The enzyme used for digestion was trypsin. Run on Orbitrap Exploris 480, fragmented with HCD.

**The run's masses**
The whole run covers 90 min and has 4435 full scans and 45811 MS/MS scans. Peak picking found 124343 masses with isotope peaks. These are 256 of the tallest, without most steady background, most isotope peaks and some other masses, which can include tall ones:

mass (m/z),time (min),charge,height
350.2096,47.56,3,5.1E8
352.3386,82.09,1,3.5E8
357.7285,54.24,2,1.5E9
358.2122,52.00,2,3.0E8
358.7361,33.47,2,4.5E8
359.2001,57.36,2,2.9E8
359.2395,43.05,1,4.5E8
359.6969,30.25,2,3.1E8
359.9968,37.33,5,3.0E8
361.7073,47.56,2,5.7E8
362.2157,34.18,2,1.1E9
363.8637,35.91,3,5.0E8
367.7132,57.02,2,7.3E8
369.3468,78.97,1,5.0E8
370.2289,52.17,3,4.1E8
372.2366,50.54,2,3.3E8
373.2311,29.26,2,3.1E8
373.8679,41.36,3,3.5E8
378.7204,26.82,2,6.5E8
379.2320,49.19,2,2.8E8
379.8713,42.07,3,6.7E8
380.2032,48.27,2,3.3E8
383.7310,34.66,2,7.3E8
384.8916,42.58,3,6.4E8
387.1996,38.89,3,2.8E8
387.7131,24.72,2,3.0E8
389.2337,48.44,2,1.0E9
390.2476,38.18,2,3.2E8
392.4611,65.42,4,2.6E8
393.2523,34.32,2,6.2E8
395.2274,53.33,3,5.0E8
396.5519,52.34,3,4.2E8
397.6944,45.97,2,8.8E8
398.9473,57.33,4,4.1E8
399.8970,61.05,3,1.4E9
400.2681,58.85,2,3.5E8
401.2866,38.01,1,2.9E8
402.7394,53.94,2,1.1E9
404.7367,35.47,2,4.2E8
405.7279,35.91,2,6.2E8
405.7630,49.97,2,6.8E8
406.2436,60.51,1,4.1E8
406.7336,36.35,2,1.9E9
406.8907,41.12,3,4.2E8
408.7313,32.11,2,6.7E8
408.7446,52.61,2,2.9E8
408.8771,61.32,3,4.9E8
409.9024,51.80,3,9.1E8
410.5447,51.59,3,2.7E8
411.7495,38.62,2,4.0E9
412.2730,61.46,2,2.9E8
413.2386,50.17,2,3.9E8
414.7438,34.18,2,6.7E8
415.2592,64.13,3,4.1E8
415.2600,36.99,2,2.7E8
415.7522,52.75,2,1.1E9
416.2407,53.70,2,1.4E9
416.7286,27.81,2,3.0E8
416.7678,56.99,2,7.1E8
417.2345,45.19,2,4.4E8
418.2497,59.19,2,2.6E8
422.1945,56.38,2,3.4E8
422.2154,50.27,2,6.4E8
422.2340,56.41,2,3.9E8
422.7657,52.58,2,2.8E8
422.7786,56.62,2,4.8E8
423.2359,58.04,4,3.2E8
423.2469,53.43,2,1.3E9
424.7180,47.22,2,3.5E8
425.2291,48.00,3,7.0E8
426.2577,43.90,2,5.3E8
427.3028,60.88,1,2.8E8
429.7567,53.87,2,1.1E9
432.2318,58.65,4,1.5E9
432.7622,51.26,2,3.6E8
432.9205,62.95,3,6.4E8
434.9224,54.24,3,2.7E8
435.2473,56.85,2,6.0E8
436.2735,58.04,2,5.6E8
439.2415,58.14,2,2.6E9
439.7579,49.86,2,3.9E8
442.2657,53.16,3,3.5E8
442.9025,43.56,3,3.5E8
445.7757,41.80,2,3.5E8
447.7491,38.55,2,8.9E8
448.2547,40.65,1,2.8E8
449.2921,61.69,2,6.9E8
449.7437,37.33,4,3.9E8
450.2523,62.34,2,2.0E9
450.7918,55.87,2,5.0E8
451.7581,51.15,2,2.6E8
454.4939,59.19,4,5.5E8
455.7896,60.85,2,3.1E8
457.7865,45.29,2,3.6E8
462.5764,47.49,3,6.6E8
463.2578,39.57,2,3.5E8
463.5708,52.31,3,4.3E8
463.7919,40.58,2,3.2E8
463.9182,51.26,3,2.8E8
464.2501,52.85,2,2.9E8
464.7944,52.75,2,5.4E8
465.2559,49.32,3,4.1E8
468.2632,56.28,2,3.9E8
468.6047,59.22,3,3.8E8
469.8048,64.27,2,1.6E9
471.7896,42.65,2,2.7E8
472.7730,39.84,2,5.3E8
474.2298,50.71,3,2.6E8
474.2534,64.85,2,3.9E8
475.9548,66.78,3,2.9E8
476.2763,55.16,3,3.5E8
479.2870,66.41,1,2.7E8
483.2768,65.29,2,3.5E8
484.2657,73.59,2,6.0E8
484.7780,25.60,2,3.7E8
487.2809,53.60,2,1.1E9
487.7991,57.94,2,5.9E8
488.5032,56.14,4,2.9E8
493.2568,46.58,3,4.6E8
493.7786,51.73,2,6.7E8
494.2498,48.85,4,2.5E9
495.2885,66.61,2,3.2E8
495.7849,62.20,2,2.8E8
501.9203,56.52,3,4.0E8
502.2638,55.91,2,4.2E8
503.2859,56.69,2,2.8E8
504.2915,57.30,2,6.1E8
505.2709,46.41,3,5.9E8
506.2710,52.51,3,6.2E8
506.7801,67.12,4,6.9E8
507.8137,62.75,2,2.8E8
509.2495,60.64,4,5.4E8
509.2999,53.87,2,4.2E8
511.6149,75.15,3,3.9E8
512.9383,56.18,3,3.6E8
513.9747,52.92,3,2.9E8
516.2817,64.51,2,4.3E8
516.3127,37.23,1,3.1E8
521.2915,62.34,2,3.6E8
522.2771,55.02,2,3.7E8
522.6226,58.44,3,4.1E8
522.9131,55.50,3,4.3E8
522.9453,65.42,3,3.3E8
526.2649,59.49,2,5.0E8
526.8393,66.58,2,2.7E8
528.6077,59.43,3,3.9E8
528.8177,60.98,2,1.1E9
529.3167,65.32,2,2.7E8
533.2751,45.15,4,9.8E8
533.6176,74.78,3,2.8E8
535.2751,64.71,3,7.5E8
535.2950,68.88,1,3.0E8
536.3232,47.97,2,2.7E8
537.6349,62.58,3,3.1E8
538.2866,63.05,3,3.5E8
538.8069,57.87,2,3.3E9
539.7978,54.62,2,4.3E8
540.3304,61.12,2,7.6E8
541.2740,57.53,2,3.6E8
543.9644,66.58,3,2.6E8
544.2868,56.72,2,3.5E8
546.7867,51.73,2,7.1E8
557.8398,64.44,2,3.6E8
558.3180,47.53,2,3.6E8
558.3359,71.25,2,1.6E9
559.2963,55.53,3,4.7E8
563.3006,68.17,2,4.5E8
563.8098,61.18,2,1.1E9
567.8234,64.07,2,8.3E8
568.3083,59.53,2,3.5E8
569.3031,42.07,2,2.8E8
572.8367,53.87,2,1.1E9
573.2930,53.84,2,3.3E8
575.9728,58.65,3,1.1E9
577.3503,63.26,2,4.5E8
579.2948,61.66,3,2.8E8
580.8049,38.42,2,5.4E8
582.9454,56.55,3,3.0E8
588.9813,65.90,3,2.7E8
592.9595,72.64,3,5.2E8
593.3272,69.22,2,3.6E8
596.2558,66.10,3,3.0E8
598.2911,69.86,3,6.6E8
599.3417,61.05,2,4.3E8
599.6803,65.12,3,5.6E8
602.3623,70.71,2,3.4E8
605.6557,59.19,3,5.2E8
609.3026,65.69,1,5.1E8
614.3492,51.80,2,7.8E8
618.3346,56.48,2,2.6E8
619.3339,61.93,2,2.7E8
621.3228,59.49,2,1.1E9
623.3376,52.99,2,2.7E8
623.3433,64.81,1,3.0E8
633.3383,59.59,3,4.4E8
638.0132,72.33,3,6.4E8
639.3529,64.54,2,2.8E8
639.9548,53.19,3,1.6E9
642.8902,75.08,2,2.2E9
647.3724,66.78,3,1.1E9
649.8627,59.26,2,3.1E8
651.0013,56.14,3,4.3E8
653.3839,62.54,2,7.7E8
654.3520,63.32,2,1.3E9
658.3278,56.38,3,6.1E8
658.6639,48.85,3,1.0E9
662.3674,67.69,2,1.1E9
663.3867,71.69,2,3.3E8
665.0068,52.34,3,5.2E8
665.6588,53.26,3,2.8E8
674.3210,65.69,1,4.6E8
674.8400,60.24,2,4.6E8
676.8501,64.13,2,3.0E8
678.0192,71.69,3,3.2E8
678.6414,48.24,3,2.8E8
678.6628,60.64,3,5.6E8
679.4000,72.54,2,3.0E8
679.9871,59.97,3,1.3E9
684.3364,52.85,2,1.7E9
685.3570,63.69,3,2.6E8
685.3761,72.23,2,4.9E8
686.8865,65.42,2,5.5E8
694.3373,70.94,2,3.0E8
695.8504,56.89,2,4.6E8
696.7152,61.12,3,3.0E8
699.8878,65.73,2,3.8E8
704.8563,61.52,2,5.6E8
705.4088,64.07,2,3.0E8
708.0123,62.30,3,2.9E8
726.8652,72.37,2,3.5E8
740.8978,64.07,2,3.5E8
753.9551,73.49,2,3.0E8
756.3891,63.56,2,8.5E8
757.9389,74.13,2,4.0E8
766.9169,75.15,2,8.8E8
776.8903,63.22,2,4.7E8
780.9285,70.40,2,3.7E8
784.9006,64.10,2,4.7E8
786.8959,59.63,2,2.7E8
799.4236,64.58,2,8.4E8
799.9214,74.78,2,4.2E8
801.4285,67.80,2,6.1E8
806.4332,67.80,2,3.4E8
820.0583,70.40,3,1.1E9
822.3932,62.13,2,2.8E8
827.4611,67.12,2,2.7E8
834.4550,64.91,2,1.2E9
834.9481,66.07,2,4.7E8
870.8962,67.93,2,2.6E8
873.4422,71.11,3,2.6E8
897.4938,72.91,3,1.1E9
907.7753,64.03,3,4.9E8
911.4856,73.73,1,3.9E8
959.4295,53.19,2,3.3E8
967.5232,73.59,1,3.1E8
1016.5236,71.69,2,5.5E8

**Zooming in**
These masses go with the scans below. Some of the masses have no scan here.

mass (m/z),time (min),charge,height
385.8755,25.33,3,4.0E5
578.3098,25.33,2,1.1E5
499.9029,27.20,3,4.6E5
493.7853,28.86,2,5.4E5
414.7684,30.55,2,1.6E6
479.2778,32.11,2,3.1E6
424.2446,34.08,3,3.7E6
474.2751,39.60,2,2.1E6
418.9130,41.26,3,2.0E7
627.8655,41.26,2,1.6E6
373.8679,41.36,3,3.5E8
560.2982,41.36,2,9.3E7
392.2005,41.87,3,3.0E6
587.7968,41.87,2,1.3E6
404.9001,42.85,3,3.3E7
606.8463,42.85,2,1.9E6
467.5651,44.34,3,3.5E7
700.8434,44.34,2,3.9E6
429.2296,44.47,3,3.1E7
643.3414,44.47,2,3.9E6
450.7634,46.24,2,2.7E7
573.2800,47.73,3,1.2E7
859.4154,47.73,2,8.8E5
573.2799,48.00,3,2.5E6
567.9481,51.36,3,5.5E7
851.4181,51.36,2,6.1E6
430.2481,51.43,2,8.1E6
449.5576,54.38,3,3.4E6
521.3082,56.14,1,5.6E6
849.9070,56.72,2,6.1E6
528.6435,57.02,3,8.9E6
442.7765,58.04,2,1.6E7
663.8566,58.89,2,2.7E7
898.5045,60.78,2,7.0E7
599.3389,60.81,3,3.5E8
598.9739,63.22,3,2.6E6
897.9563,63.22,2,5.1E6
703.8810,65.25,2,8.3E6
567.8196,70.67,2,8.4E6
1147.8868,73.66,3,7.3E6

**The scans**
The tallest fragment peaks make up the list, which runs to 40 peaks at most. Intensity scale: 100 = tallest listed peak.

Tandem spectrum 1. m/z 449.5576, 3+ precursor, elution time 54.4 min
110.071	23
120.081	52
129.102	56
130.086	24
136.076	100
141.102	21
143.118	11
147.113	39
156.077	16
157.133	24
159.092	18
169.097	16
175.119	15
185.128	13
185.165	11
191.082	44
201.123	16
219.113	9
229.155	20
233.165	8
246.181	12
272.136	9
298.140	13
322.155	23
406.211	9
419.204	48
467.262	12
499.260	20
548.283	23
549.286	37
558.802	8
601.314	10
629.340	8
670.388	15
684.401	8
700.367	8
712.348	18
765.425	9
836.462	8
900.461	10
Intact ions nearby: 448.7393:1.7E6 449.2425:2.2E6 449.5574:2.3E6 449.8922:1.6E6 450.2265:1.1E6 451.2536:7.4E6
Leading candidate: YWPAEVHLM(ox)GK
ID confidence: 0.99
Fragment matches:
- y(1), 147.113
- y(5), 601.314
- y(8), 900.461
- y(9)^2+, 499.260
- y(1)-18, 129.102
- y(1)-17, 130.086
- y(7)-64, 765.425
- y(7)-18^2+, 406.211
- y(8)-64, 836.462
- y(9)-64^2+, 467.262
- a(2), 322.155
- a(3), 419.204
- PAE internal, 298.140
- H immonium, 110.071
- Y immonium, 136.076
- W immonium, 159.092

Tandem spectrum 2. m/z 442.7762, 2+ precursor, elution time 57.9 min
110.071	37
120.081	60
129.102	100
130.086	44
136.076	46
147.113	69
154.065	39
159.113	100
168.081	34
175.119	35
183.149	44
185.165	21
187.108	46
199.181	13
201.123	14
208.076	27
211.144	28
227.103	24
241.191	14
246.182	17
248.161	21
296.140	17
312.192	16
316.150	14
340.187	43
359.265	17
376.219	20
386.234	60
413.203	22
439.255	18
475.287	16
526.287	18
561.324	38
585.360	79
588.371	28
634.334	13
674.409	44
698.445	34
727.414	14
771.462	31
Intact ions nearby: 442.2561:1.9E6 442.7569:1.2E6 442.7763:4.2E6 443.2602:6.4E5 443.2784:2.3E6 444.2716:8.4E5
Leading candidate: LPLSDIVK
ID confidence: 0.99
Fragment matches:
- y(1), 147.113
- y(2), 246.182
- y(3), 359.265
- y(5), 561.324
- y(6), 674.409
- y(7), 771.462
- y(7)^2+, 386.234
- b(2), 211.144
- b(5), 526.287
- y(1)-18, 129.102
- y(1)-17, 130.086
- a(2), 183.149
- LSD internal, 316.150
- PLSD internal, 413.203

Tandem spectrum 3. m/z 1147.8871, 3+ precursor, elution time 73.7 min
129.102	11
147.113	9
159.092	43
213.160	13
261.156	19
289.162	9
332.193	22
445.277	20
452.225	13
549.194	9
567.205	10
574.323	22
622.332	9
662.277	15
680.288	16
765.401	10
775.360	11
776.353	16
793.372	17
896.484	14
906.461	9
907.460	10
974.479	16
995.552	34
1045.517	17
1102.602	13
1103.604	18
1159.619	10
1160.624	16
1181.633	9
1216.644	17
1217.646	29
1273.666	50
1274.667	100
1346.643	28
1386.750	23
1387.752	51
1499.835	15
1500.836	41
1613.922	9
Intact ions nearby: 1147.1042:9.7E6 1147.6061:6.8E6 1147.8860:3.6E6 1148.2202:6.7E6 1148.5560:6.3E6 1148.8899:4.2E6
Leading candidate: VLVGGGPTSQVWADEIGADGWAETADDAVELANK
ID confidence: 0.90
Fragment matches:
- y(1), 147.113
- y(2), 261.156
- y(3), 332.193
- y(4), 445.277
- y(5), 574.323
- y(9), 974.479
- y(10), 1045.517
- y(13), 1346.643
- b(2), 213.160
- b(10), 896.484
- b(11), 995.552
- b(12), 1181.633
- y(1)-18, 129.102
- W immonium, 159.092

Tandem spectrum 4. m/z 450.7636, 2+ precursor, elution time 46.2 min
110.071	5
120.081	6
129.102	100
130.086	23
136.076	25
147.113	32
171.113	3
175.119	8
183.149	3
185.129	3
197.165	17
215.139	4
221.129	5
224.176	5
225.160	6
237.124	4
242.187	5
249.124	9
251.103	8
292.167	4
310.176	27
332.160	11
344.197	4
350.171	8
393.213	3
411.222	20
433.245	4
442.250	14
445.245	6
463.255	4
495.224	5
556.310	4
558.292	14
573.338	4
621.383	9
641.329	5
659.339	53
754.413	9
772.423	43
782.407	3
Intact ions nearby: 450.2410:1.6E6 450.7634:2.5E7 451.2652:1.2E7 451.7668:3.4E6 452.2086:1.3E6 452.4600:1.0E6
Leading candidate: KLTFTYK
ID confidence: 0.99
Fragment matches:
- y(1), 147.113
- y(2), 310.176
- y(3), 411.222
- y(4), 558.292
- y(5), 659.339
- y(6), 772.423
- b(2), 242.187
- b(6), 754.413
- y(1)-18, 129.102
- y(1)-17, 130.086
- y(2)-18, 292.167
- y(3)-18, 393.213
- y(5)-18, 641.329
- b(2)-18, 224.176
- b(2)-17, 225.160
- b(5)-18, 573.338
- p-17^2+, 442.250
- LT internal, 215.139
- TF-28 internal, 221.129
- TF internal, 249.124
- TFT-18 internal, 332.160
- TFT internal, 350.171
- LTFT internal, 463.255
- F immonium, 120.081
- Y immonium, 136.076

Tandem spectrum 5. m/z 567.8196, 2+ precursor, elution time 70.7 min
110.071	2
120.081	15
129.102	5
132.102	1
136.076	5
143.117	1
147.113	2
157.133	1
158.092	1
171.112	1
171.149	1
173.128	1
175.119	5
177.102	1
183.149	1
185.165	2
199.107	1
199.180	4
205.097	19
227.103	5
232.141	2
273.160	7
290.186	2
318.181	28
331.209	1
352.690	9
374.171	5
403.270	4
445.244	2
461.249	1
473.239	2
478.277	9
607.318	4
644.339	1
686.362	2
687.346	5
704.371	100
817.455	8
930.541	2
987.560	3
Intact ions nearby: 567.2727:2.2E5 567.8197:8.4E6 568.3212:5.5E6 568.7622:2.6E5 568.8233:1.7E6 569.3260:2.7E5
Leading candidate: FGLIPEFVGR
ID confidence: 0.99
Fragment matches:
- y(1), 175.119
- y(2), 232.141
- y(3), 331.209
- y(4), 478.277
- y(5), 607.318
- y(6), 704.371
- y(6)^2+, 352.690
- y(7), 817.455
- y(8), 930.541
- y(9), 987.560
- b(2), 205.097
- b(3), 318.181
- y(1)-17, 158.092
- y(4)-17, 461.249
- y(6)-18, 686.362
- y(6)-17, 687.346
- a(2), 177.102
- a(3), 290.186
- GL-28 internal, 143.117
- GL internal, 171.112
- PE-28 internal, 199.107
- PE internal, 227.103
- PEF internal, 374.171
- PEFV internal, 473.239
- F immonium, 120.081

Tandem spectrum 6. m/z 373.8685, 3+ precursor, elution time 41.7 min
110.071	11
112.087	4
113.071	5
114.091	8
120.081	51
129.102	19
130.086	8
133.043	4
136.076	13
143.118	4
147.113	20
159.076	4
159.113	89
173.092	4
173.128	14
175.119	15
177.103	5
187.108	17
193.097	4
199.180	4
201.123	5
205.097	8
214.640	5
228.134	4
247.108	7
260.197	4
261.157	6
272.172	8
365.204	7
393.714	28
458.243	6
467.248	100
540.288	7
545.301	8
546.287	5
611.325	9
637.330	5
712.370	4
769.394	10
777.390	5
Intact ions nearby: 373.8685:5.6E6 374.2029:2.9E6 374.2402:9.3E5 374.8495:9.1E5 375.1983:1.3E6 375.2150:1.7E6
Leading candidate: SVFGTAERPR
ID confidence: 0.99
Fragment matches:
- y(1), 175.119
- y(2), 272.172
- y(3)^2+, 214.640
- y(6)^2+, 365.204
- y(7)^2+, 393.714
- y(8)^2+, 467.248
- b(2), 187.108
- y(4)-17, 540.288
- y(5)-17, 611.325
- y(6)-17, 712.370
- y(7)-17, 769.394
- y(8)-18^2+, 458.243
- a(2), 159.113
- GT internal, 159.076
- TA internal, 173.092
- FG-28 internal, 177.103
- FG internal, 205.097
- R-17 immonium, 112.087
- F immonium, 120.081

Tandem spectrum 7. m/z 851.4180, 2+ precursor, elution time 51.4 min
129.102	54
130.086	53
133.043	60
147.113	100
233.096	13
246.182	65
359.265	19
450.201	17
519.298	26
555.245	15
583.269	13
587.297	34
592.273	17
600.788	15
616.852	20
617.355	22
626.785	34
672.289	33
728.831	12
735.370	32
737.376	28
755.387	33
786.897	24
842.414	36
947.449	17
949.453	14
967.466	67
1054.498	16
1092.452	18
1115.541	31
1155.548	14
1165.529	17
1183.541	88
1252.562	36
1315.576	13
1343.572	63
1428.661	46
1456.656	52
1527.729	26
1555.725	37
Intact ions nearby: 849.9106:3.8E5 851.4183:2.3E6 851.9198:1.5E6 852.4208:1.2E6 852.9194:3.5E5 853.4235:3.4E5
Leading candidate: EMGIRPAPDSEC(cam)LVK
ID confidence: 0.99
Fragment matches:
- y(1), 147.113
- y(2), 246.182
- y(3), 359.265
- y(4), 519.298
- y(6), 735.370
- y(8), 947.449
- y(10), 1115.541
- y(14)^2+, 786.897
- b(5), 587.297
- b(7), 755.387
- b(9), 967.466
- b(10), 1054.498
- b(11), 1183.541
- b(11)^2+, 592.273
- b(12), 1343.572
- b(12)^2+, 672.289
- b(13), 1456.656
- b(13)^2+, 728.831
- b(14), 1555.725
- y(1)-18, 129.102
- y(1)-17, 130.086
- b(7)-18, 737.376
- b(9)-18, 949.453
- b(11)-18, 1165.529
- b(11)-18^2+, 583.269
- a(2), 233.096
- a(11), 1155.548
- a(12), 1315.576
- a(13), 1428.661
- a(14), 1527.729
- p-18^2+, 842.414
- C(cam) immonium, 133.043

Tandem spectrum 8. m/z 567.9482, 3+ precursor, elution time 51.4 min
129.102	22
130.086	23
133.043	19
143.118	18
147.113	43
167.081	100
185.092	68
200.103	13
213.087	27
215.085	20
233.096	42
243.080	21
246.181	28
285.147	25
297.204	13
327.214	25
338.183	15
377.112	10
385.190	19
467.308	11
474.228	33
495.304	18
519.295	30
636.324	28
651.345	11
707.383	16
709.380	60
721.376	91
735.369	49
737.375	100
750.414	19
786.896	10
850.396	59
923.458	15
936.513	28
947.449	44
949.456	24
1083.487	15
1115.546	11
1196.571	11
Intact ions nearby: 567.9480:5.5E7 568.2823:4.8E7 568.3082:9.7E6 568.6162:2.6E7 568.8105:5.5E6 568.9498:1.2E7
Same neutral mass as scan 7, in a different charge state and at about the same time. Shared peaks include scan 7's y(1), y(2), y(4), y(6), y(8), y(10) and y(14)^2+.
Leading candidate: EMGIRPAPDSEC(cam)LVK
ID confidence: 0.99
Fragment matches:
- y(1), 147.113
- y(2), 246.181
- y(4), 519.295
- y(6), 735.369
- y(7), 850.396
- y(8), 947.449
- y(8)^2+, 474.228
- y(10), 1115.546
- y(11)^2+, 636.324
- y(13)^2+, 721.376
- y(14)^2+, 786.896
- y(1)-18, 129.102
- y(1)-17, 130.086
- b(2)-18, 243.080
- b(5)-18^2+, 285.147
- b(7)-18, 737.375
- b(9)-18, 949.456
- a(2), 233.096
- PD-28 internal, 185.092
- PD internal, 213.087
- GIR internal, 327.214
- SEC(cam) internal, 377.112
- C(cam) immonium, 133.043

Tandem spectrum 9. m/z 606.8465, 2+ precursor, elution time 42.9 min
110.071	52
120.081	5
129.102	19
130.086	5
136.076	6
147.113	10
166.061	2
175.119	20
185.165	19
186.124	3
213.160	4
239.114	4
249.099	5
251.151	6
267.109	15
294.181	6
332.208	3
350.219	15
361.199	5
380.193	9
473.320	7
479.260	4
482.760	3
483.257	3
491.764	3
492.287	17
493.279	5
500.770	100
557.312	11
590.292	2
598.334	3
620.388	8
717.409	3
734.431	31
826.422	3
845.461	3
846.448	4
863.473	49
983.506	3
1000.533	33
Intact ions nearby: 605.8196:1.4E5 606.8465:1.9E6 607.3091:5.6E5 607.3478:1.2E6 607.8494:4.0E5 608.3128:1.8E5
Leading candidate: VIHENFGLKR
ID confidence: 0.99
Fragment matches:
- y(1), 175.119
- y(4), 473.320
- y(5), 620.388
- y(6), 734.431
- y(7), 863.473
- y(8), 1000.533
- y(8)^2+, 500.770
- y(9)^2+, 557.312
- b(2), 213.160
- b(3), 350.219
- b(4), 479.260
- y(6)-17, 717.409
- y(7)-18, 845.461
- y(7)-17, 846.448
- y(8)-17, 983.506
- y(8)-18^2+, 491.764
- b(3)-18, 332.208
- a(2), 185.165
- p-17^2+, 598.334
- HE-28 internal, 239.114
- HE-18 internal, 249.099
- IH internal, 251.151
- HE internal, 267.109
- IHE internal, 380.193
- H immonium, 110.071
- F immonium, 120.081

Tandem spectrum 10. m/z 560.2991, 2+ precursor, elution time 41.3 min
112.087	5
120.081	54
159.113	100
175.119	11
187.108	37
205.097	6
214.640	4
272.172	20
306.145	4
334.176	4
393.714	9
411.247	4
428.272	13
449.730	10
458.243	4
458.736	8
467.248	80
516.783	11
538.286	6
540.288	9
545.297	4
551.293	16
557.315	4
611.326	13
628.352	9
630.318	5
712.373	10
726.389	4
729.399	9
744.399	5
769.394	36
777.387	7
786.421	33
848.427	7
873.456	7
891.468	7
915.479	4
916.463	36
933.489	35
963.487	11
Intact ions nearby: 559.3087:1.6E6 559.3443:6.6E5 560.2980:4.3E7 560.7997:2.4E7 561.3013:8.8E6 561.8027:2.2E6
The same neutral mass as scan 6, in a different charge state and at about the same time. The peaks in common include scan 6's b(2), y(1), y(2), y(7)^2+ and y(8)^2+.
Leading candidate: SVFGTAERPR
ID confidence: 0.99
Fragment matches:
- y(1), 175.119
- y(2), 272.172
- y(3), 428.272
- y(4), 557.315
- y(5), 628.352
- y(6), 729.399
- y(7), 786.421
- y(7)^2+, 393.714
- y(8), 933.489
- y(8)^2+, 467.248
- y(9)^2+, 516.783
- b(2), 187.108
- b(3), 334.176
- b(8), 848.427
- y(3)-17, 411.247
- y(4)-17, 540.288
- y(5)-17, 611.326
- y(6)-17, 712.373
- y(7)-17, 769.394
- y(8)-18, 915.479
- y(8)-17, 916.463
- y(8)-18^2+, 458.243
- y(8)-17^2+, 458.736
- a(2), 159.113
- p-18^2+, 551.293
- FG internal, 205.097
- FGT internal, 306.145
- R-17 immonium, 112.087
- F immonium, 120.081

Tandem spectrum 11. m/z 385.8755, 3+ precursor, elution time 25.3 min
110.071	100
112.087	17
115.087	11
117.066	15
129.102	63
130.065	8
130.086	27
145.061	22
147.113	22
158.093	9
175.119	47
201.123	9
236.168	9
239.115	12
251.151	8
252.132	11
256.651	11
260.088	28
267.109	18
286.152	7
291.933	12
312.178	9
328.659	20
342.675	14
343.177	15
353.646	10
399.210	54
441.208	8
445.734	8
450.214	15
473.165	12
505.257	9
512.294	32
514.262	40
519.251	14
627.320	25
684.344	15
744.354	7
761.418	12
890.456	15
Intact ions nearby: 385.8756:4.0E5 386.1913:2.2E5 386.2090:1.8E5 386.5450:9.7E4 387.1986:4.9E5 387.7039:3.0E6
Leading candidate: KHELTREDK
ID confidence: 0.99
Fragment matches:
- y(1), 147.113
- y(6), 761.418
- y(7), 890.456
- y(7)^2+, 445.734
- y(8)^2+, 514.262
- y(8)^3+, 343.177
- b(8)^2+, 505.257
- y(1)-18, 129.102
- y(1)-17, 130.086
- H immonium, 110.071
- R-17 immonium, 112.087

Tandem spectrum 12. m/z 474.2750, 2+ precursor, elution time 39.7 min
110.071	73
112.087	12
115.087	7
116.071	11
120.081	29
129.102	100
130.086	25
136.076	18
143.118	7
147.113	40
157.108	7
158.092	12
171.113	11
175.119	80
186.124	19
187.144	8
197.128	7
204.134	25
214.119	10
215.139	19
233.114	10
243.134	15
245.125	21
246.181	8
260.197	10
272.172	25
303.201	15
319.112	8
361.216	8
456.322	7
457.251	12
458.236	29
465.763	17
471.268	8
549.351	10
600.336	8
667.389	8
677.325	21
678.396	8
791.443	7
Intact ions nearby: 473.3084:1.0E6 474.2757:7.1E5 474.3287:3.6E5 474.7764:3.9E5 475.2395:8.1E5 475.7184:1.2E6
Leading candidate: RVYPGISR
ID confidence: 0.90
Fragment matches:
- y(1), 175.119
- y(7), 791.443
- y(1)-18, 157.108
- y(1)-17, 158.092
- y(2)-17, 245.125
- p-17^2+, 465.763
- R-17 immonium, 112.087
- Y immonium, 136.076

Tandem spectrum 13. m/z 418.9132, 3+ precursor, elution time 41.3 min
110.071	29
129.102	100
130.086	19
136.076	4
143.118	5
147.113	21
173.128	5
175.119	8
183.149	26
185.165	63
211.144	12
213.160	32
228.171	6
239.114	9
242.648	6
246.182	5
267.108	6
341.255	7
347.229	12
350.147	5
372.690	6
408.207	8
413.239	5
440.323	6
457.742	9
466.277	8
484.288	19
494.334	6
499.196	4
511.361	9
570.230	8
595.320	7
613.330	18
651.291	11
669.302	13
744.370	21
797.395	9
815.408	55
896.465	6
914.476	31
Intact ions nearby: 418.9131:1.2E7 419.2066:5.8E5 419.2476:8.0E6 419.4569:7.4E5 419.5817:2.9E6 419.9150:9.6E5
Leading candidate: KVIVAMEHTVK
ID confidence: 0.99
Fragment matches:
- y(1), 147.113
- y(2), 246.182
- y(3), 347.229
- y(4), 484.288
- y(4)^2+, 242.648
- y(5), 613.330
- y(6), 744.370
- y(6)^2+, 372.690
- y(7), 815.408
- y(7)^2+, 408.207
- y(8), 914.476
- y(8)^2+, 457.742
- b(2), 228.171
- b(3), 341.255
- b(4), 440.323
- b(5), 511.361
- y(1)-18, 129.102
- y(1)-17, 130.086
- y(4)-18, 466.277
- y(5)-18, 595.320
- y(7)-18, 797.395
- y(8)-18, 896.465
- b(2)-17, 211.144
- b(5)-17, 494.334
- p-17^3+, 413.239
- VI-28 internal, 185.165
- VI internal, 213.160
- HT internal, 239.114
- EH internal, 267.108
- MEHT internal, 499.196
- H immonium, 110.071

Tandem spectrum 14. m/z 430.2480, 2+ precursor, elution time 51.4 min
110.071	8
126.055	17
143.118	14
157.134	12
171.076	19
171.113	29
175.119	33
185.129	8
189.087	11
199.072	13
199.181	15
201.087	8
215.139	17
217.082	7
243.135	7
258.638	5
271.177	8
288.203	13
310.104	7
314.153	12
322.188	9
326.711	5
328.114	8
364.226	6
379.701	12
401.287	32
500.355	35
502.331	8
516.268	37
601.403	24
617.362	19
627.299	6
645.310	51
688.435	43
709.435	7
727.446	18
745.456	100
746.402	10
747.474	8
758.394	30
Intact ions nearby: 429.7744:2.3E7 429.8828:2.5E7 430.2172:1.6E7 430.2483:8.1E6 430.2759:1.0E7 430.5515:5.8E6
Leading candidate: IEDLTLR
ID confidence: 0.75
Other possibilities: ITEDLIR (prob. 0.05)
More than one sequence is compatible with the scan.
Fragment matches for the first candidate:
- y(1), 175.119
- y(2), 288.203
- y(4), 502.331
- y(5), 617.362
- y(6), 746.402
- b(2), 243.135
- y(2)-17, 271.177
- a(2), 215.139

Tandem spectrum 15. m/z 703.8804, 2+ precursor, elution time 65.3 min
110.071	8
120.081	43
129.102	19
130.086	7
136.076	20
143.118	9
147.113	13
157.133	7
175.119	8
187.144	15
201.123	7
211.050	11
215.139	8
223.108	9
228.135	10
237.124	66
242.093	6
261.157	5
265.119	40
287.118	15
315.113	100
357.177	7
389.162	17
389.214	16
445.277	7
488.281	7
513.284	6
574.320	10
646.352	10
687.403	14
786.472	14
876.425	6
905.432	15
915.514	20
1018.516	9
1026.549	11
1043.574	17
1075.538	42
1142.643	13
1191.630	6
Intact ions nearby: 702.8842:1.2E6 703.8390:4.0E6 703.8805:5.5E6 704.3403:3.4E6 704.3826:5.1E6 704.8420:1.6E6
Leading candidate: TYVQEVLEQAVK
ID confidence: 0.99
Fragment matches:
- y(1), 147.113
- y(4), 445.277
- y(5), 574.320
- y(6), 687.403
- y(7), 786.472
- y(8), 915.514
- y(9), 1043.574
- y(10), 1142.643
- b(2), 265.119
- y(1)-18, 129.102
- y(1)-17, 130.086
- y(9)-17, 1026.549
- y(9)-18^2+, 513.284
- a(2), 237.124
- VQE internal, 357.177
- Y immonium, 136.076

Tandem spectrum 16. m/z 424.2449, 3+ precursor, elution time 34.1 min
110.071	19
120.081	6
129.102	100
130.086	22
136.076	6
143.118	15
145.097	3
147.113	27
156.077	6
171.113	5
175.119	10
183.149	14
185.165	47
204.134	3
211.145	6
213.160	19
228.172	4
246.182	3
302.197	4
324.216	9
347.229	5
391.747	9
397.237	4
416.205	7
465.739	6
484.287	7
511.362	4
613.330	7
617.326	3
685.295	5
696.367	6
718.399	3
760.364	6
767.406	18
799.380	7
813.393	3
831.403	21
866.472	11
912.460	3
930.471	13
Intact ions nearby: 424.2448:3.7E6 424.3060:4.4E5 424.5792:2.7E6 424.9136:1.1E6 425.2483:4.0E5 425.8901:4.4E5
Compared with scan 13, this peptide measures about 16.00 Da heavier. Shared peaks include that scan's b(2), b(5), y(1), y(2), y(3), y(4) and y(5). Shifted by that mass, divided by the ion's charge: that scan's y(6) to 760.364, y(7) to 831.403, y(7)^2+ to 416.205, y(8) to 930.471, y(8)^2+ to 465.739.
Leading candidate: KVIVAM(ox)EHTVK
ID confidence: 0.99
Fragment matches:
- y(1), 147.113
- y(2), 246.182
- y(3), 347.229
- y(4), 484.287
- y(5), 613.330
- y(6), 760.364
- y(7), 831.403
- y(7)^2+, 416.205
- y(8), 930.471
- y(8)^2+, 465.739
- b(2), 228.172
- b(5), 511.362
- y(1)-18, 129.102
- y(1)-17, 130.086
- y(6)-64, 696.367
- y(7)-64, 767.406
- y(7)-18, 813.393
- y(8)-64, 866.472
- y(8)-18, 912.460
- b(2)-17, 211.145
- H immonium, 110.071

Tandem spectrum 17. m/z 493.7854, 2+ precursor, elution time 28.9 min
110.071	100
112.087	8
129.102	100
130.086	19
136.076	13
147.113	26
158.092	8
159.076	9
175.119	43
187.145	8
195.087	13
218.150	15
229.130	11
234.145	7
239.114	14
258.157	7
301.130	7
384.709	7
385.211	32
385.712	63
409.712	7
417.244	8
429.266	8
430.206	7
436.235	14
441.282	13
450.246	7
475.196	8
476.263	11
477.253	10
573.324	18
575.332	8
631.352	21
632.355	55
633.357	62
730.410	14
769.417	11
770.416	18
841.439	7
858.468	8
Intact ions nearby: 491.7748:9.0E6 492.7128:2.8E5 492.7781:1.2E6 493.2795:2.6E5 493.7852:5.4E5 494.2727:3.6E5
Leading candidate: KQEALAQAK
ID confidence: 0.99
Fragment matches:
- y(1), 147.113
- y(2), 218.150
- y(4), 417.244
- y(7), 730.410
- y(8), 858.468
- b(7), 769.417
- b(7)^2+, 385.211
- y(1)-18, 129.102
- y(1)-17, 130.086
- y(8)-17, 841.439

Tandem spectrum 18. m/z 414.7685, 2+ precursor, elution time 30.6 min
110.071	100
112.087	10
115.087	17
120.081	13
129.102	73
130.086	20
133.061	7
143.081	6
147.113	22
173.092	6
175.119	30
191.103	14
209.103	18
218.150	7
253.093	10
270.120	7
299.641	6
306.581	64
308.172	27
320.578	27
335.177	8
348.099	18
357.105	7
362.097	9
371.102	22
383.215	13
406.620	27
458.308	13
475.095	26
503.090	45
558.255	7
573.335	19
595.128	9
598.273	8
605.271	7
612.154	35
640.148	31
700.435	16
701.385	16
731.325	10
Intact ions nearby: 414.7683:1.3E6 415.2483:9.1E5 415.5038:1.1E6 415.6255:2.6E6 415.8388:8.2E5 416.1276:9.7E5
Leading candidate: KAQVLAAK
ID confidence: 0.90
Fragment matches:
- y(1), 147.113
- y(2), 218.150
- y(7), 700.435
- y(1)-18, 129.102
- y(1)-17, 130.086

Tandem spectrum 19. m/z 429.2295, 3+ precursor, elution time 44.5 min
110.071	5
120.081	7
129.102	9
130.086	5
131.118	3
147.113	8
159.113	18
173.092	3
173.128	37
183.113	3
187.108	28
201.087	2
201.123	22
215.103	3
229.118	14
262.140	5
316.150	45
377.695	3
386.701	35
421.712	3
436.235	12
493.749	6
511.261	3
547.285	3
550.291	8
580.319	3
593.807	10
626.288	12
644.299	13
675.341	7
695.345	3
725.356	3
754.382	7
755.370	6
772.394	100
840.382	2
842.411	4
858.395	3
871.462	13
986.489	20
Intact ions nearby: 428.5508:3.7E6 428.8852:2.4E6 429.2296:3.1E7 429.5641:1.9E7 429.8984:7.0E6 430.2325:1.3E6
Leading candidate: VSLDVPQREDK
ID confidence: 0.99
Fragment matches:
- y(1), 147.113
- y(2), 262.140
- y(4), 547.285
- y(5), 675.341
- y(6), 772.394
- y(6)^2+, 386.701
- y(7), 871.462
- y(7)^2+, 436.235
- y(8), 986.489
- y(8)^2+, 493.749
- y(9)^2+, 550.291
- y(10)^2+, 593.807
- b(2), 187.108
- y(1)-18, 129.102
- y(1)-17, 130.086
- y(6)-18, 754.382
- y(6)-17, 755.370
- y(6)-18^2+, 377.695
- a(2), 159.113
- SL-28 internal, 173.128
- SL-18 internal, 183.113
- SL internal, 201.123
- DV internal, 215.103
- LD internal, 229.118
- SLD internal, 316.150
- PQRE internal, 511.261
- PQRED internal, 626.288

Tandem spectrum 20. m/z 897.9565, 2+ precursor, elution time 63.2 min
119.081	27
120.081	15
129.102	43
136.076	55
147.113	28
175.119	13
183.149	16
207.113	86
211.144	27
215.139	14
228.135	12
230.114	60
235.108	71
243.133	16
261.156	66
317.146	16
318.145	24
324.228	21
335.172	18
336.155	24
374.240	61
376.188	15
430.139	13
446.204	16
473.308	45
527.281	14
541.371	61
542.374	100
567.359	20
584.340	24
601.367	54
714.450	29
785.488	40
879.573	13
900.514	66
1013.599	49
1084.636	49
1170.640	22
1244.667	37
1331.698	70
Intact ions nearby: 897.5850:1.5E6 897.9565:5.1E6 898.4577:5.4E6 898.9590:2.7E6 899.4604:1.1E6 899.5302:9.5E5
Leading candidate: AYTQSC(cam)ALDAIQVLNK
ID confidence: 0.99
Fragment matches:
- y(1), 147.113
- y(2), 261.156
- y(3), 374.240
- y(4), 473.308
- y(5), 601.367
- y(6), 714.450
- y(7), 785.488
- y(8), 900.514
- y(9), 1013.599
- y(10), 1084.636
- y(11), 1244.667
- y(12), 1331.698
- b(2), 235.108
- b(3), 336.155
- y(1)-18, 129.102
- y(5)-17, 584.340
- b(3)-18, 318.145
- b(4)-18, 446.204
- a(2), 207.113
- QV internal, 228.135
- TQ internal, 230.114
- TQS internal, 317.146
- Y immonium, 136.076

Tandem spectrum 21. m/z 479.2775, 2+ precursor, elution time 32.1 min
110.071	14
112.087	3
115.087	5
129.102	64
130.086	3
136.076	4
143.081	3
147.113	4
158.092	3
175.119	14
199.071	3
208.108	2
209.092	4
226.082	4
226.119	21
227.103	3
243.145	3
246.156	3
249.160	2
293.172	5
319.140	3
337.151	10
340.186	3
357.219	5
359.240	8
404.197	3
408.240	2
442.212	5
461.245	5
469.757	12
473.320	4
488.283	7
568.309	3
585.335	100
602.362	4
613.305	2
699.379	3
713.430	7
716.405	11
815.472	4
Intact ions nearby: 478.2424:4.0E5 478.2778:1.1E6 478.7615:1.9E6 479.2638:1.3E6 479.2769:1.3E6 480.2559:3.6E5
Leading candidate: AAVNEGLRK
ID confidence: 0.99
Fragment matches:
- y(1), 147.113
- y(4), 473.320
- y(5), 602.362
- y(6), 716.405
- y(7), 815.472
- y(7)^2+, 408.240
- b(2), 143.081
- y(1)-18, 129.102
- y(1)-17, 130.086
- y(5)-17, 585.335
- y(5)-17^2+, 293.172
- y(6)-17, 699.379
- a(2), 115.087
- R-17 immonium, 112.087

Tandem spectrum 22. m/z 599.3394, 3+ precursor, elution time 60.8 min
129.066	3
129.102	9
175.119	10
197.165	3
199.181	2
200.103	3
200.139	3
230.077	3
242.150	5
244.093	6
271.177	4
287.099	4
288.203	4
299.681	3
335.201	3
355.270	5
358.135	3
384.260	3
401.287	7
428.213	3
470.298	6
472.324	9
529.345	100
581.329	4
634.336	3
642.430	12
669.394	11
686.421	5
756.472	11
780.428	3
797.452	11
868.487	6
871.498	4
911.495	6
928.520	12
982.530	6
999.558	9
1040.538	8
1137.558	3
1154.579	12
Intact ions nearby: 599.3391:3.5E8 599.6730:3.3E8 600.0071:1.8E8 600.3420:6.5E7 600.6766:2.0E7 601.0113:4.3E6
Leading candidate: KLLDQAQAGDNIGALLR
ID confidence: 0.99
Fragment matches:
- y(1), 175.119
- y(2), 288.203
- y(3), 401.287
- y(4), 472.324
- y(5), 529.345
- y(6), 642.430
- y(7), 756.472
- y(8), 871.498
- y(9), 928.520
- y(10), 999.558
- b(3), 355.270
- b(4), 470.298
- b(5)^2+, 299.681
- b(6), 669.394
- b(6)^2+, 335.201
- b(7), 797.452
- b(8), 868.487
- b(10), 1040.538
- b(11), 1154.579
- b(12)^2+, 634.336
- y(2)-17, 271.177
- y(3)-17, 384.260
- y(9)-17, 911.495
- y(10)-17, 982.530
- b(5)-17, 581.329
- b(7)-17, 780.428
- b(11)-17, 1137.558
- AG internal, 129.066
- QA internal, 200.103
- DN internal, 230.077
- IGA internal, 242.150
- DQ internal, 244.093
- GDN internal, 287.099
- AGDN internal, 358.135
- LDQA internal, 428.213

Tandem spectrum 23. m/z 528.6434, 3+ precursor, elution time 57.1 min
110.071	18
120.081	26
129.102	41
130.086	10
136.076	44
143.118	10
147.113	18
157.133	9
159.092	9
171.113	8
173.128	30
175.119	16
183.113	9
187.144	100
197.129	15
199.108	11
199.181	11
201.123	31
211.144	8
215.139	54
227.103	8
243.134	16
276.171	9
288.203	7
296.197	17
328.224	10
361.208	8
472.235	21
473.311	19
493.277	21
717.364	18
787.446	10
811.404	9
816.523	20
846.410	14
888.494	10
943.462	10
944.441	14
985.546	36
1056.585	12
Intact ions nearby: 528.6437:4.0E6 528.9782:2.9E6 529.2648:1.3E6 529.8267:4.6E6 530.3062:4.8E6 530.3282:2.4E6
Leading candidate: TIITVAPTGAWPTKK
ID confidence: 0.99
Fragment matches:
- y(1), 147.113
- y(4), 473.311
- y(7), 787.446
- y(8), 888.494
- y(9), 985.546
- y(9)^2+, 493.277
- y(10), 1056.585
- b(2), 215.139
- b(3), 328.224
- y(1)-18, 129.102
- y(1)-17, 130.086
- b(2)-18, 197.129
- a(2), 187.144
- VA-28 internal, 143.118
- VA internal, 171.113
- TV-28 internal, 173.128
- TV-18 internal, 183.113
- PT internal, 199.108
- TV internal, 201.123
- W immonium, 159.092

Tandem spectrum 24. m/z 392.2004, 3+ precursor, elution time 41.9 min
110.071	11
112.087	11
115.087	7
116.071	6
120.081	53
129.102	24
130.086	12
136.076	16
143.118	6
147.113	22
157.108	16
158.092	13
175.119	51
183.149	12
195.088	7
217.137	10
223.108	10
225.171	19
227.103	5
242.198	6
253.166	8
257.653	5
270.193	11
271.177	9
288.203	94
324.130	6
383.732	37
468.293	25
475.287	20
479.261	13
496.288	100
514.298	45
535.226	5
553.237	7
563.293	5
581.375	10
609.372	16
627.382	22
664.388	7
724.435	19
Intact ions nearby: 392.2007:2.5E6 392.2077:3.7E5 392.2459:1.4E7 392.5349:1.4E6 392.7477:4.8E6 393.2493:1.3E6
Leading candidate: GHEATGFGGTLK
ID confidence: 0.90
Fragment matches:
- y(1), 147.113
- y(5), 475.287
- b(2), 195.088
- b(3), 324.130
- b(6), 553.237
- y(1)-18, 129.102
- y(1)-17, 130.086
- b(6)-18, 535.226
- H immonium, 110.071
- F immonium, 120.081

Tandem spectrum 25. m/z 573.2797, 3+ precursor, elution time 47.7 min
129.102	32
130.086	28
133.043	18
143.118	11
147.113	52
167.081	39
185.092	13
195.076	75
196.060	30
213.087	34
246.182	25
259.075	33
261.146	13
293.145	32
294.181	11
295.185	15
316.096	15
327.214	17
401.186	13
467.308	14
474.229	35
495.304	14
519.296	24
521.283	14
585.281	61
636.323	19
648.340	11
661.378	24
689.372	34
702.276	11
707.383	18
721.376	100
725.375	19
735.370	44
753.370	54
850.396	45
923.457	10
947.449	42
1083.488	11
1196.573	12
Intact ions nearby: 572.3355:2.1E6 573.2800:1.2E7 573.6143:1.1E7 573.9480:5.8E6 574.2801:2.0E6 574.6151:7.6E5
Against scan 8, the neutral mass is about 15.99 Da heavier. The peaks in common include that scan's y(2), y(4), y(6), y(7), y(8), y(8)^2+, y(11)^2+ and y(13)^2+.
Leading candidate: EM(ox)GIRPAPDSEC(cam)LVK
ID confidence: 0.99
Fragment matches:
- y(1), 147.113
- y(2), 246.182
- y(4), 519.296
- y(5), 648.340
- y(6), 735.370
- y(7), 850.396
- y(8), 947.449
- y(8)^2+, 474.229
- y(11)^2+, 636.323
- y(13)^2+, 721.376
- y(1)-18, 129.102
- y(1)-17, 130.086
- b(2)-64, 213.087
- b(2)-18, 259.075
- b(3)-18, 316.096
- b(5)-18, 585.281
- b(5)-18^2+, 293.145
- b(7)-64, 707.383
- b(7)-18, 753.370
- GIR internal, 327.214
- PDSEC(cam)L internal, 702.276
- C(cam) immonium, 133.043

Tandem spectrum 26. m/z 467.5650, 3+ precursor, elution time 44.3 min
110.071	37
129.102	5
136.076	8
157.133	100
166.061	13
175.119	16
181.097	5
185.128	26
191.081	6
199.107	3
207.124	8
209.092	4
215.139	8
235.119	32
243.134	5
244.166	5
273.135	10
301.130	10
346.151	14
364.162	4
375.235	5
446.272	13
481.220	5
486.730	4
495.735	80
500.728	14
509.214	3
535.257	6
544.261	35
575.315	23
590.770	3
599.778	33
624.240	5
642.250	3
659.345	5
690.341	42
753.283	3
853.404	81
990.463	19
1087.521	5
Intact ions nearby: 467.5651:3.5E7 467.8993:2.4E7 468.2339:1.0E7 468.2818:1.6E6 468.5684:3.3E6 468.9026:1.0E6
Leading candidate: ALEPHYDEATVR
ID confidence: 0.99
Fragment matches:
- y(1), 175.119
- y(3), 375.235
- y(4), 446.272
- y(5), 575.315
- y(6), 690.341
- y(7), 853.404
- y(8), 990.463
- y(8)^2+, 495.735
- y(9), 1087.521
- y(9)^2+, 544.261
- b(2), 185.128
- y(8)-18^2+, 486.730
- y(9)-18^2+, 535.257
- y(10)-18^2+, 599.778
- a(2), 157.133
- PH-28 internal, 207.124
- LE-28 internal, 215.139
- PH internal, 235.119
- LE internal, 243.134
- HY-28 internal, 273.135
- HY internal, 301.130
- EPH-18 internal, 346.151
- EPH internal, 364.162
- PHYDE internal, 642.250
- H immonium, 110.071
- Y immonium, 136.076

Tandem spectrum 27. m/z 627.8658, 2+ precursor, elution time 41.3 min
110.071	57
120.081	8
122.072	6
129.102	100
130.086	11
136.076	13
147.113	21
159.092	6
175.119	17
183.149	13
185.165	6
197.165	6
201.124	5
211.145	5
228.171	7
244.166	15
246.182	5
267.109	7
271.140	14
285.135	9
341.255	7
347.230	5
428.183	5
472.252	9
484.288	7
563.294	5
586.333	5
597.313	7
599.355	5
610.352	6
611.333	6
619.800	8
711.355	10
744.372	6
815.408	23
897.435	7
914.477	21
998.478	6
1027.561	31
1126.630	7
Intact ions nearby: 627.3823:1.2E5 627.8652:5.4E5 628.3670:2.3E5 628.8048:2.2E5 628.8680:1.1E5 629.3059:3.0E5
The same neutral mass as scan 13, in a different charge state and at about the same time. Shared peaks include scan 13's b(3), y(1), y(2), y(3), y(4), y(6), y(7) and y(8).
Leading candidate: KVIVAMEHTVK
ID confidence: 0.99
Fragment matches:
- y(1), 147.113
- y(2), 246.182
- y(3), 347.230
- y(4), 484.288
- y(6), 744.372
- y(7), 815.408
- y(8), 914.477
- y(9), 1027.561
- y(10), 1126.630
- b(2), 228.171
- b(3), 341.255
- y(1)-18, 129.102
- y(1)-17, 130.086
- b(2)-17, 211.145
- TV internal, 201.124
- EH internal, 267.109
- H immonium, 110.071

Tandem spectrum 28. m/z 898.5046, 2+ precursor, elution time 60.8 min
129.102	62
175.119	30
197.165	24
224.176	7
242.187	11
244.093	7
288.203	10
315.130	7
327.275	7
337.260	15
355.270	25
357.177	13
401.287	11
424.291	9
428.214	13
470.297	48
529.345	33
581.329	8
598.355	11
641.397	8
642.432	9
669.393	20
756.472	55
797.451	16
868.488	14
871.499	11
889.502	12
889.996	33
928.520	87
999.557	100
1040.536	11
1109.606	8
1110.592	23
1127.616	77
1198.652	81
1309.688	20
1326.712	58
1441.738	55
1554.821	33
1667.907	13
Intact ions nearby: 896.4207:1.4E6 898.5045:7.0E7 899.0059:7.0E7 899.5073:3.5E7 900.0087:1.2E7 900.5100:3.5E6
The same neutral mass as scan 22, at another charge and at about the same time. Shared peaks include scan 22's y(2), y(3), y(5), y(6), y(7), y(8), y(9) and y(10).
Leading candidate: KLLDQAQAGDNIGALLR
ID confidence: 0.99
Fragment matches:
- y(1), 175.119
- y(2), 288.203
- y(3), 401.287
- y(5), 529.345
- y(6), 642.432
- y(7), 756.472
- y(8), 871.499
- y(9), 928.520
- y(10), 999.557
- y(11), 1127.616
- y(12), 1198.652
- y(13), 1326.712
- y(14), 1441.738
- y(15), 1554.821
- y(16), 1667.907
- b(2), 242.187
- b(3), 355.270
- b(4), 470.297
- b(5), 598.355
- b(6), 669.393
- b(7), 797.451
- b(8), 868.488
- b(10), 1040.536
- y(11)-18, 1109.606
- y(11)-17, 1110.592
- y(13)-17, 1309.688
- b(2)-18, 224.176
- b(3)-18, 337.260
- b(5)-17, 581.329
- a(3), 327.275
- a(6), 641.397
- p-18^2+, 889.502
- p-17^2+, 889.996
- DQ internal, 244.093
- DQA internal, 315.130
- LDQ internal, 357.177
- LDQA internal, 428.214

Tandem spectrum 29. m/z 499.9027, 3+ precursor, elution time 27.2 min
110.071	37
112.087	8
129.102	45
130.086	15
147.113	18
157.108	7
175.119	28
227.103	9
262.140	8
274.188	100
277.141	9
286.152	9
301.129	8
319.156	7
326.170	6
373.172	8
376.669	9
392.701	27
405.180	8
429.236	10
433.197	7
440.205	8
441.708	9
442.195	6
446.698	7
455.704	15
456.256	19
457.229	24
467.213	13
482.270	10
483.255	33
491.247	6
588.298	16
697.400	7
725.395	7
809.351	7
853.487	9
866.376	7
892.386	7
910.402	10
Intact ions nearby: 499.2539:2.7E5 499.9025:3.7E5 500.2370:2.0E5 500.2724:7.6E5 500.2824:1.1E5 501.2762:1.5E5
Leading candidate: HVREDDGTPTQDK
ID confidence: 0.99
Fragment matches:
- y(1), 147.113
- y(2), 262.140
- y(4), 491.247
- y(5), 588.298
- b(5)^2+, 319.156
- b(6)^2+, 376.669
- b(7), 809.351
- b(7)^2+, 405.180
- b(8), 910.402
- b(8)^2+, 455.704
- y(1)-18, 129.102
- y(1)-17, 130.086
- y(3)-17, 373.172
- b(8)-18, 892.386
- b(8)-18^2+, 446.698
- PTQD internal, 442.195
- H immonium, 110.071
- R-17 immonium, 112.087

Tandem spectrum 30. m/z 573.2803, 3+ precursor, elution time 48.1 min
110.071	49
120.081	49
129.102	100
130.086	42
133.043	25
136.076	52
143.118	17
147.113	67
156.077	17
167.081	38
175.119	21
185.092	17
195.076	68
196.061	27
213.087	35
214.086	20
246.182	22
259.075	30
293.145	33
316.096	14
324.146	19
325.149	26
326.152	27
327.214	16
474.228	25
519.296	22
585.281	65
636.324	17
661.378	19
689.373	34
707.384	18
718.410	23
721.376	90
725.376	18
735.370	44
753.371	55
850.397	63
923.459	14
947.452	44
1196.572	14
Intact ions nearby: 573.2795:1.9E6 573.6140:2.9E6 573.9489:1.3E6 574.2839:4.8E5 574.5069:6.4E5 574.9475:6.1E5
The same precursor as scan 25 and at about the same time. Recurring here: scan 25's y(2), y(4), y(6), y(7), y(8), y(8)^2+, y(11)^2+ and y(13)^2+.
Leading candidate: EM(ox)GIRPAPDSEC(cam)LVK
ID confidence: 0.99
Fragment matches:
- y(1), 147.113
- y(2), 246.182
- y(4), 519.296
- y(6), 735.370
- y(7), 850.397
- y(8), 947.452
- y(8)^2+, 474.228
- y(11)^2+, 636.324
- y(13)^2+, 721.376
- y(1)-18, 129.102
- y(1)-17, 130.086
- b(2)-64, 213.087
- b(2)-18, 259.075
- b(3)-18, 316.096
- b(5)-18, 585.281
- b(5)-18^2+, 293.145
- b(7)-64, 707.384
- b(7)-18, 753.371
- GIR internal, 327.214
- C(cam) immonium, 133.043

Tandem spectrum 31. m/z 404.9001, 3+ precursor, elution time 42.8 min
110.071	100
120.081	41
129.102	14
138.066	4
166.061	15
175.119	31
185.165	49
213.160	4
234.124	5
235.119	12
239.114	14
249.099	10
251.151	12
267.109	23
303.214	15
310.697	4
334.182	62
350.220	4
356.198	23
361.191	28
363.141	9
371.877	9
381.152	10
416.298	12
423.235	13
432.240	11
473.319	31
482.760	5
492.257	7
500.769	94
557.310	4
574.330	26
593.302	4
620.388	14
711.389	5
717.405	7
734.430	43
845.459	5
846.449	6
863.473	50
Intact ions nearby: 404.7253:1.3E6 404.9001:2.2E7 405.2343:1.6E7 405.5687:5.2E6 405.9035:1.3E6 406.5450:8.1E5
The same neutral mass as scan 9, in a different charge state and at about the same time. Shared peaks include scan 9's b(3), y(1), y(4), y(5), y(6), y(7), y(8)^2+ and y(9)^2+.
Leading candidate: VIHENFGLKR
ID confidence: 0.99
Fragment matches:
- y(1), 175.119
- y(2), 303.214
- y(3), 416.298
- y(4), 473.319
- y(5), 620.388
- y(5)^2+, 310.697
- y(6), 734.430
- y(7), 863.473
- y(7)^2+, 432.240
- y(8)^2+, 500.769
- y(8)^3+, 334.182
- y(9)^2+, 557.310
- y(9)^3+, 371.877
- b(2), 213.160
- b(3), 350.220
- b(5), 593.302
- y(6)-17, 717.405
- y(7)-18, 845.459
- y(7)-17, 846.449
- y(7)-18^2+, 423.235
- y(8)-17^2+, 492.257
- a(2), 185.165
- HE-28 internal, 239.114
- HE-18 internal, 249.099
- IH internal, 251.151
- HE internal, 267.109
- HEN-18 internal, 363.141
- HEN internal, 381.152
- H immonium, 110.071
- F immonium, 120.081

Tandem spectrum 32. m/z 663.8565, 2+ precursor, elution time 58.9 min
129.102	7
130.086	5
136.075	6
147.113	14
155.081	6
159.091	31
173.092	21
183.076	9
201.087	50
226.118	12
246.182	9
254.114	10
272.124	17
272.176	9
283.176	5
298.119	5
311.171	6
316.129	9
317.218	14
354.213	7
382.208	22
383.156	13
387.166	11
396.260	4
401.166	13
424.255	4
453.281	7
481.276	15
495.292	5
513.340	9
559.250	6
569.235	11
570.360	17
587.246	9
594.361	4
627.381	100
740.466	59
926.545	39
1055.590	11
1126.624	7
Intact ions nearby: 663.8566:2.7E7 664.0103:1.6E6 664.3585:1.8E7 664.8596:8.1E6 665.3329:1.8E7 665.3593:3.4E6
Leading candidate: EAAEWIGGPVAVK
ID confidence: 0.99
Fragment matches:
- y(1), 147.113
- y(2), 246.182
- y(3), 317.218
- y(5), 513.340
- y(6), 570.360
- y(7), 627.381
- y(8), 740.466
- y(9), 926.545
- y(10), 1055.590
- y(11), 1126.624
- b(2), 201.087
- b(3), 272.124
- b(4), 401.166
- b(5), 587.246
- y(1)-18, 129.102
- y(1)-17, 130.086
- b(2)-18, 183.076
- b(3)-18, 254.114
- b(4)-18, 383.156
- b(5)-18, 569.235
- a(2), 173.092
- a(5), 559.250
- GP internal, 155.081
- EW-18 internal, 298.119
- GGPV internal, 311.171
- EW internal, 316.129
- AEW internal, 387.166
- W immonium, 159.091

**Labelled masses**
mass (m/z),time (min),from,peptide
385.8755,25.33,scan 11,KHELTREDK
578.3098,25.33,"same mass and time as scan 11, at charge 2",KHELTREDK
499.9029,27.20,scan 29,HVREDDGTPTQDK
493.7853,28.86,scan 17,KQEALAQAK
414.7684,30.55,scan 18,KAQVLAAK
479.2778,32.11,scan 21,AAVNEGLRK
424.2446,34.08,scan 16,KVIVAM(ox)EHTVK
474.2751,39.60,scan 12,RVYPGISR
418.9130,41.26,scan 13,KVIVAMEHTVK
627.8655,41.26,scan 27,KVIVAMEHTVK
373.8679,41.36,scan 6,SVFGTAERPR
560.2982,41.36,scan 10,SVFGTAERPR
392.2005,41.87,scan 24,GHEATGFGGTLK
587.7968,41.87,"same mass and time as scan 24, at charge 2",GHEATGFGGTLK
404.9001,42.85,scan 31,VIHENFGLKR
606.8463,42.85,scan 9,VIHENFGLKR
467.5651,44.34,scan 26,ALEPHYDEATVR
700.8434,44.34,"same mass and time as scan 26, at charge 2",ALEPHYDEATVR
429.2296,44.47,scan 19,VSLDVPQREDK
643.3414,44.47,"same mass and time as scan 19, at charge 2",VSLDVPQREDK
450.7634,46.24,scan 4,KLTFTYK
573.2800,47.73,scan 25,EM(ox)GIRPAPDSEC(cam)LVK
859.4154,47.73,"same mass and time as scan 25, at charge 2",EM(ox)GIRPAPDSEC(cam)LVK
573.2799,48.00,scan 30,EM(ox)GIRPAPDSEC(cam)LVK
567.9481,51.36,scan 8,EMGIRPAPDSEC(cam)LVK
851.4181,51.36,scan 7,EMGIRPAPDSEC(cam)LVK
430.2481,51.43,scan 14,IEDLTLR (uncertain)
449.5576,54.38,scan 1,YWPAEVHLM(ox)GK
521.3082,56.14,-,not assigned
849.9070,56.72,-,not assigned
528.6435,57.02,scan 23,TIITVAPTGAWPTKK
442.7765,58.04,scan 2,LPLSDIVK
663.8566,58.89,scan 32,EAAEWIGGPVAVK
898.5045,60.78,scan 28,KLLDQAQAGDNIGALLR
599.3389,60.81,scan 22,KLLDQAQAGDNIGALLR
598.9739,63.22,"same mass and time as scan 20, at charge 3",AYTQSC(cam)ALDAIQVLNK
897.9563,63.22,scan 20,AYTQSC(cam)ALDAIQVLNK
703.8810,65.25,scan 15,TYVQEVLEQAVK
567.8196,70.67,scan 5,FGLIPEFVGR
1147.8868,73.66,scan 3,VLVGGGPTSQVWADEIGADGWAETADDAVELANK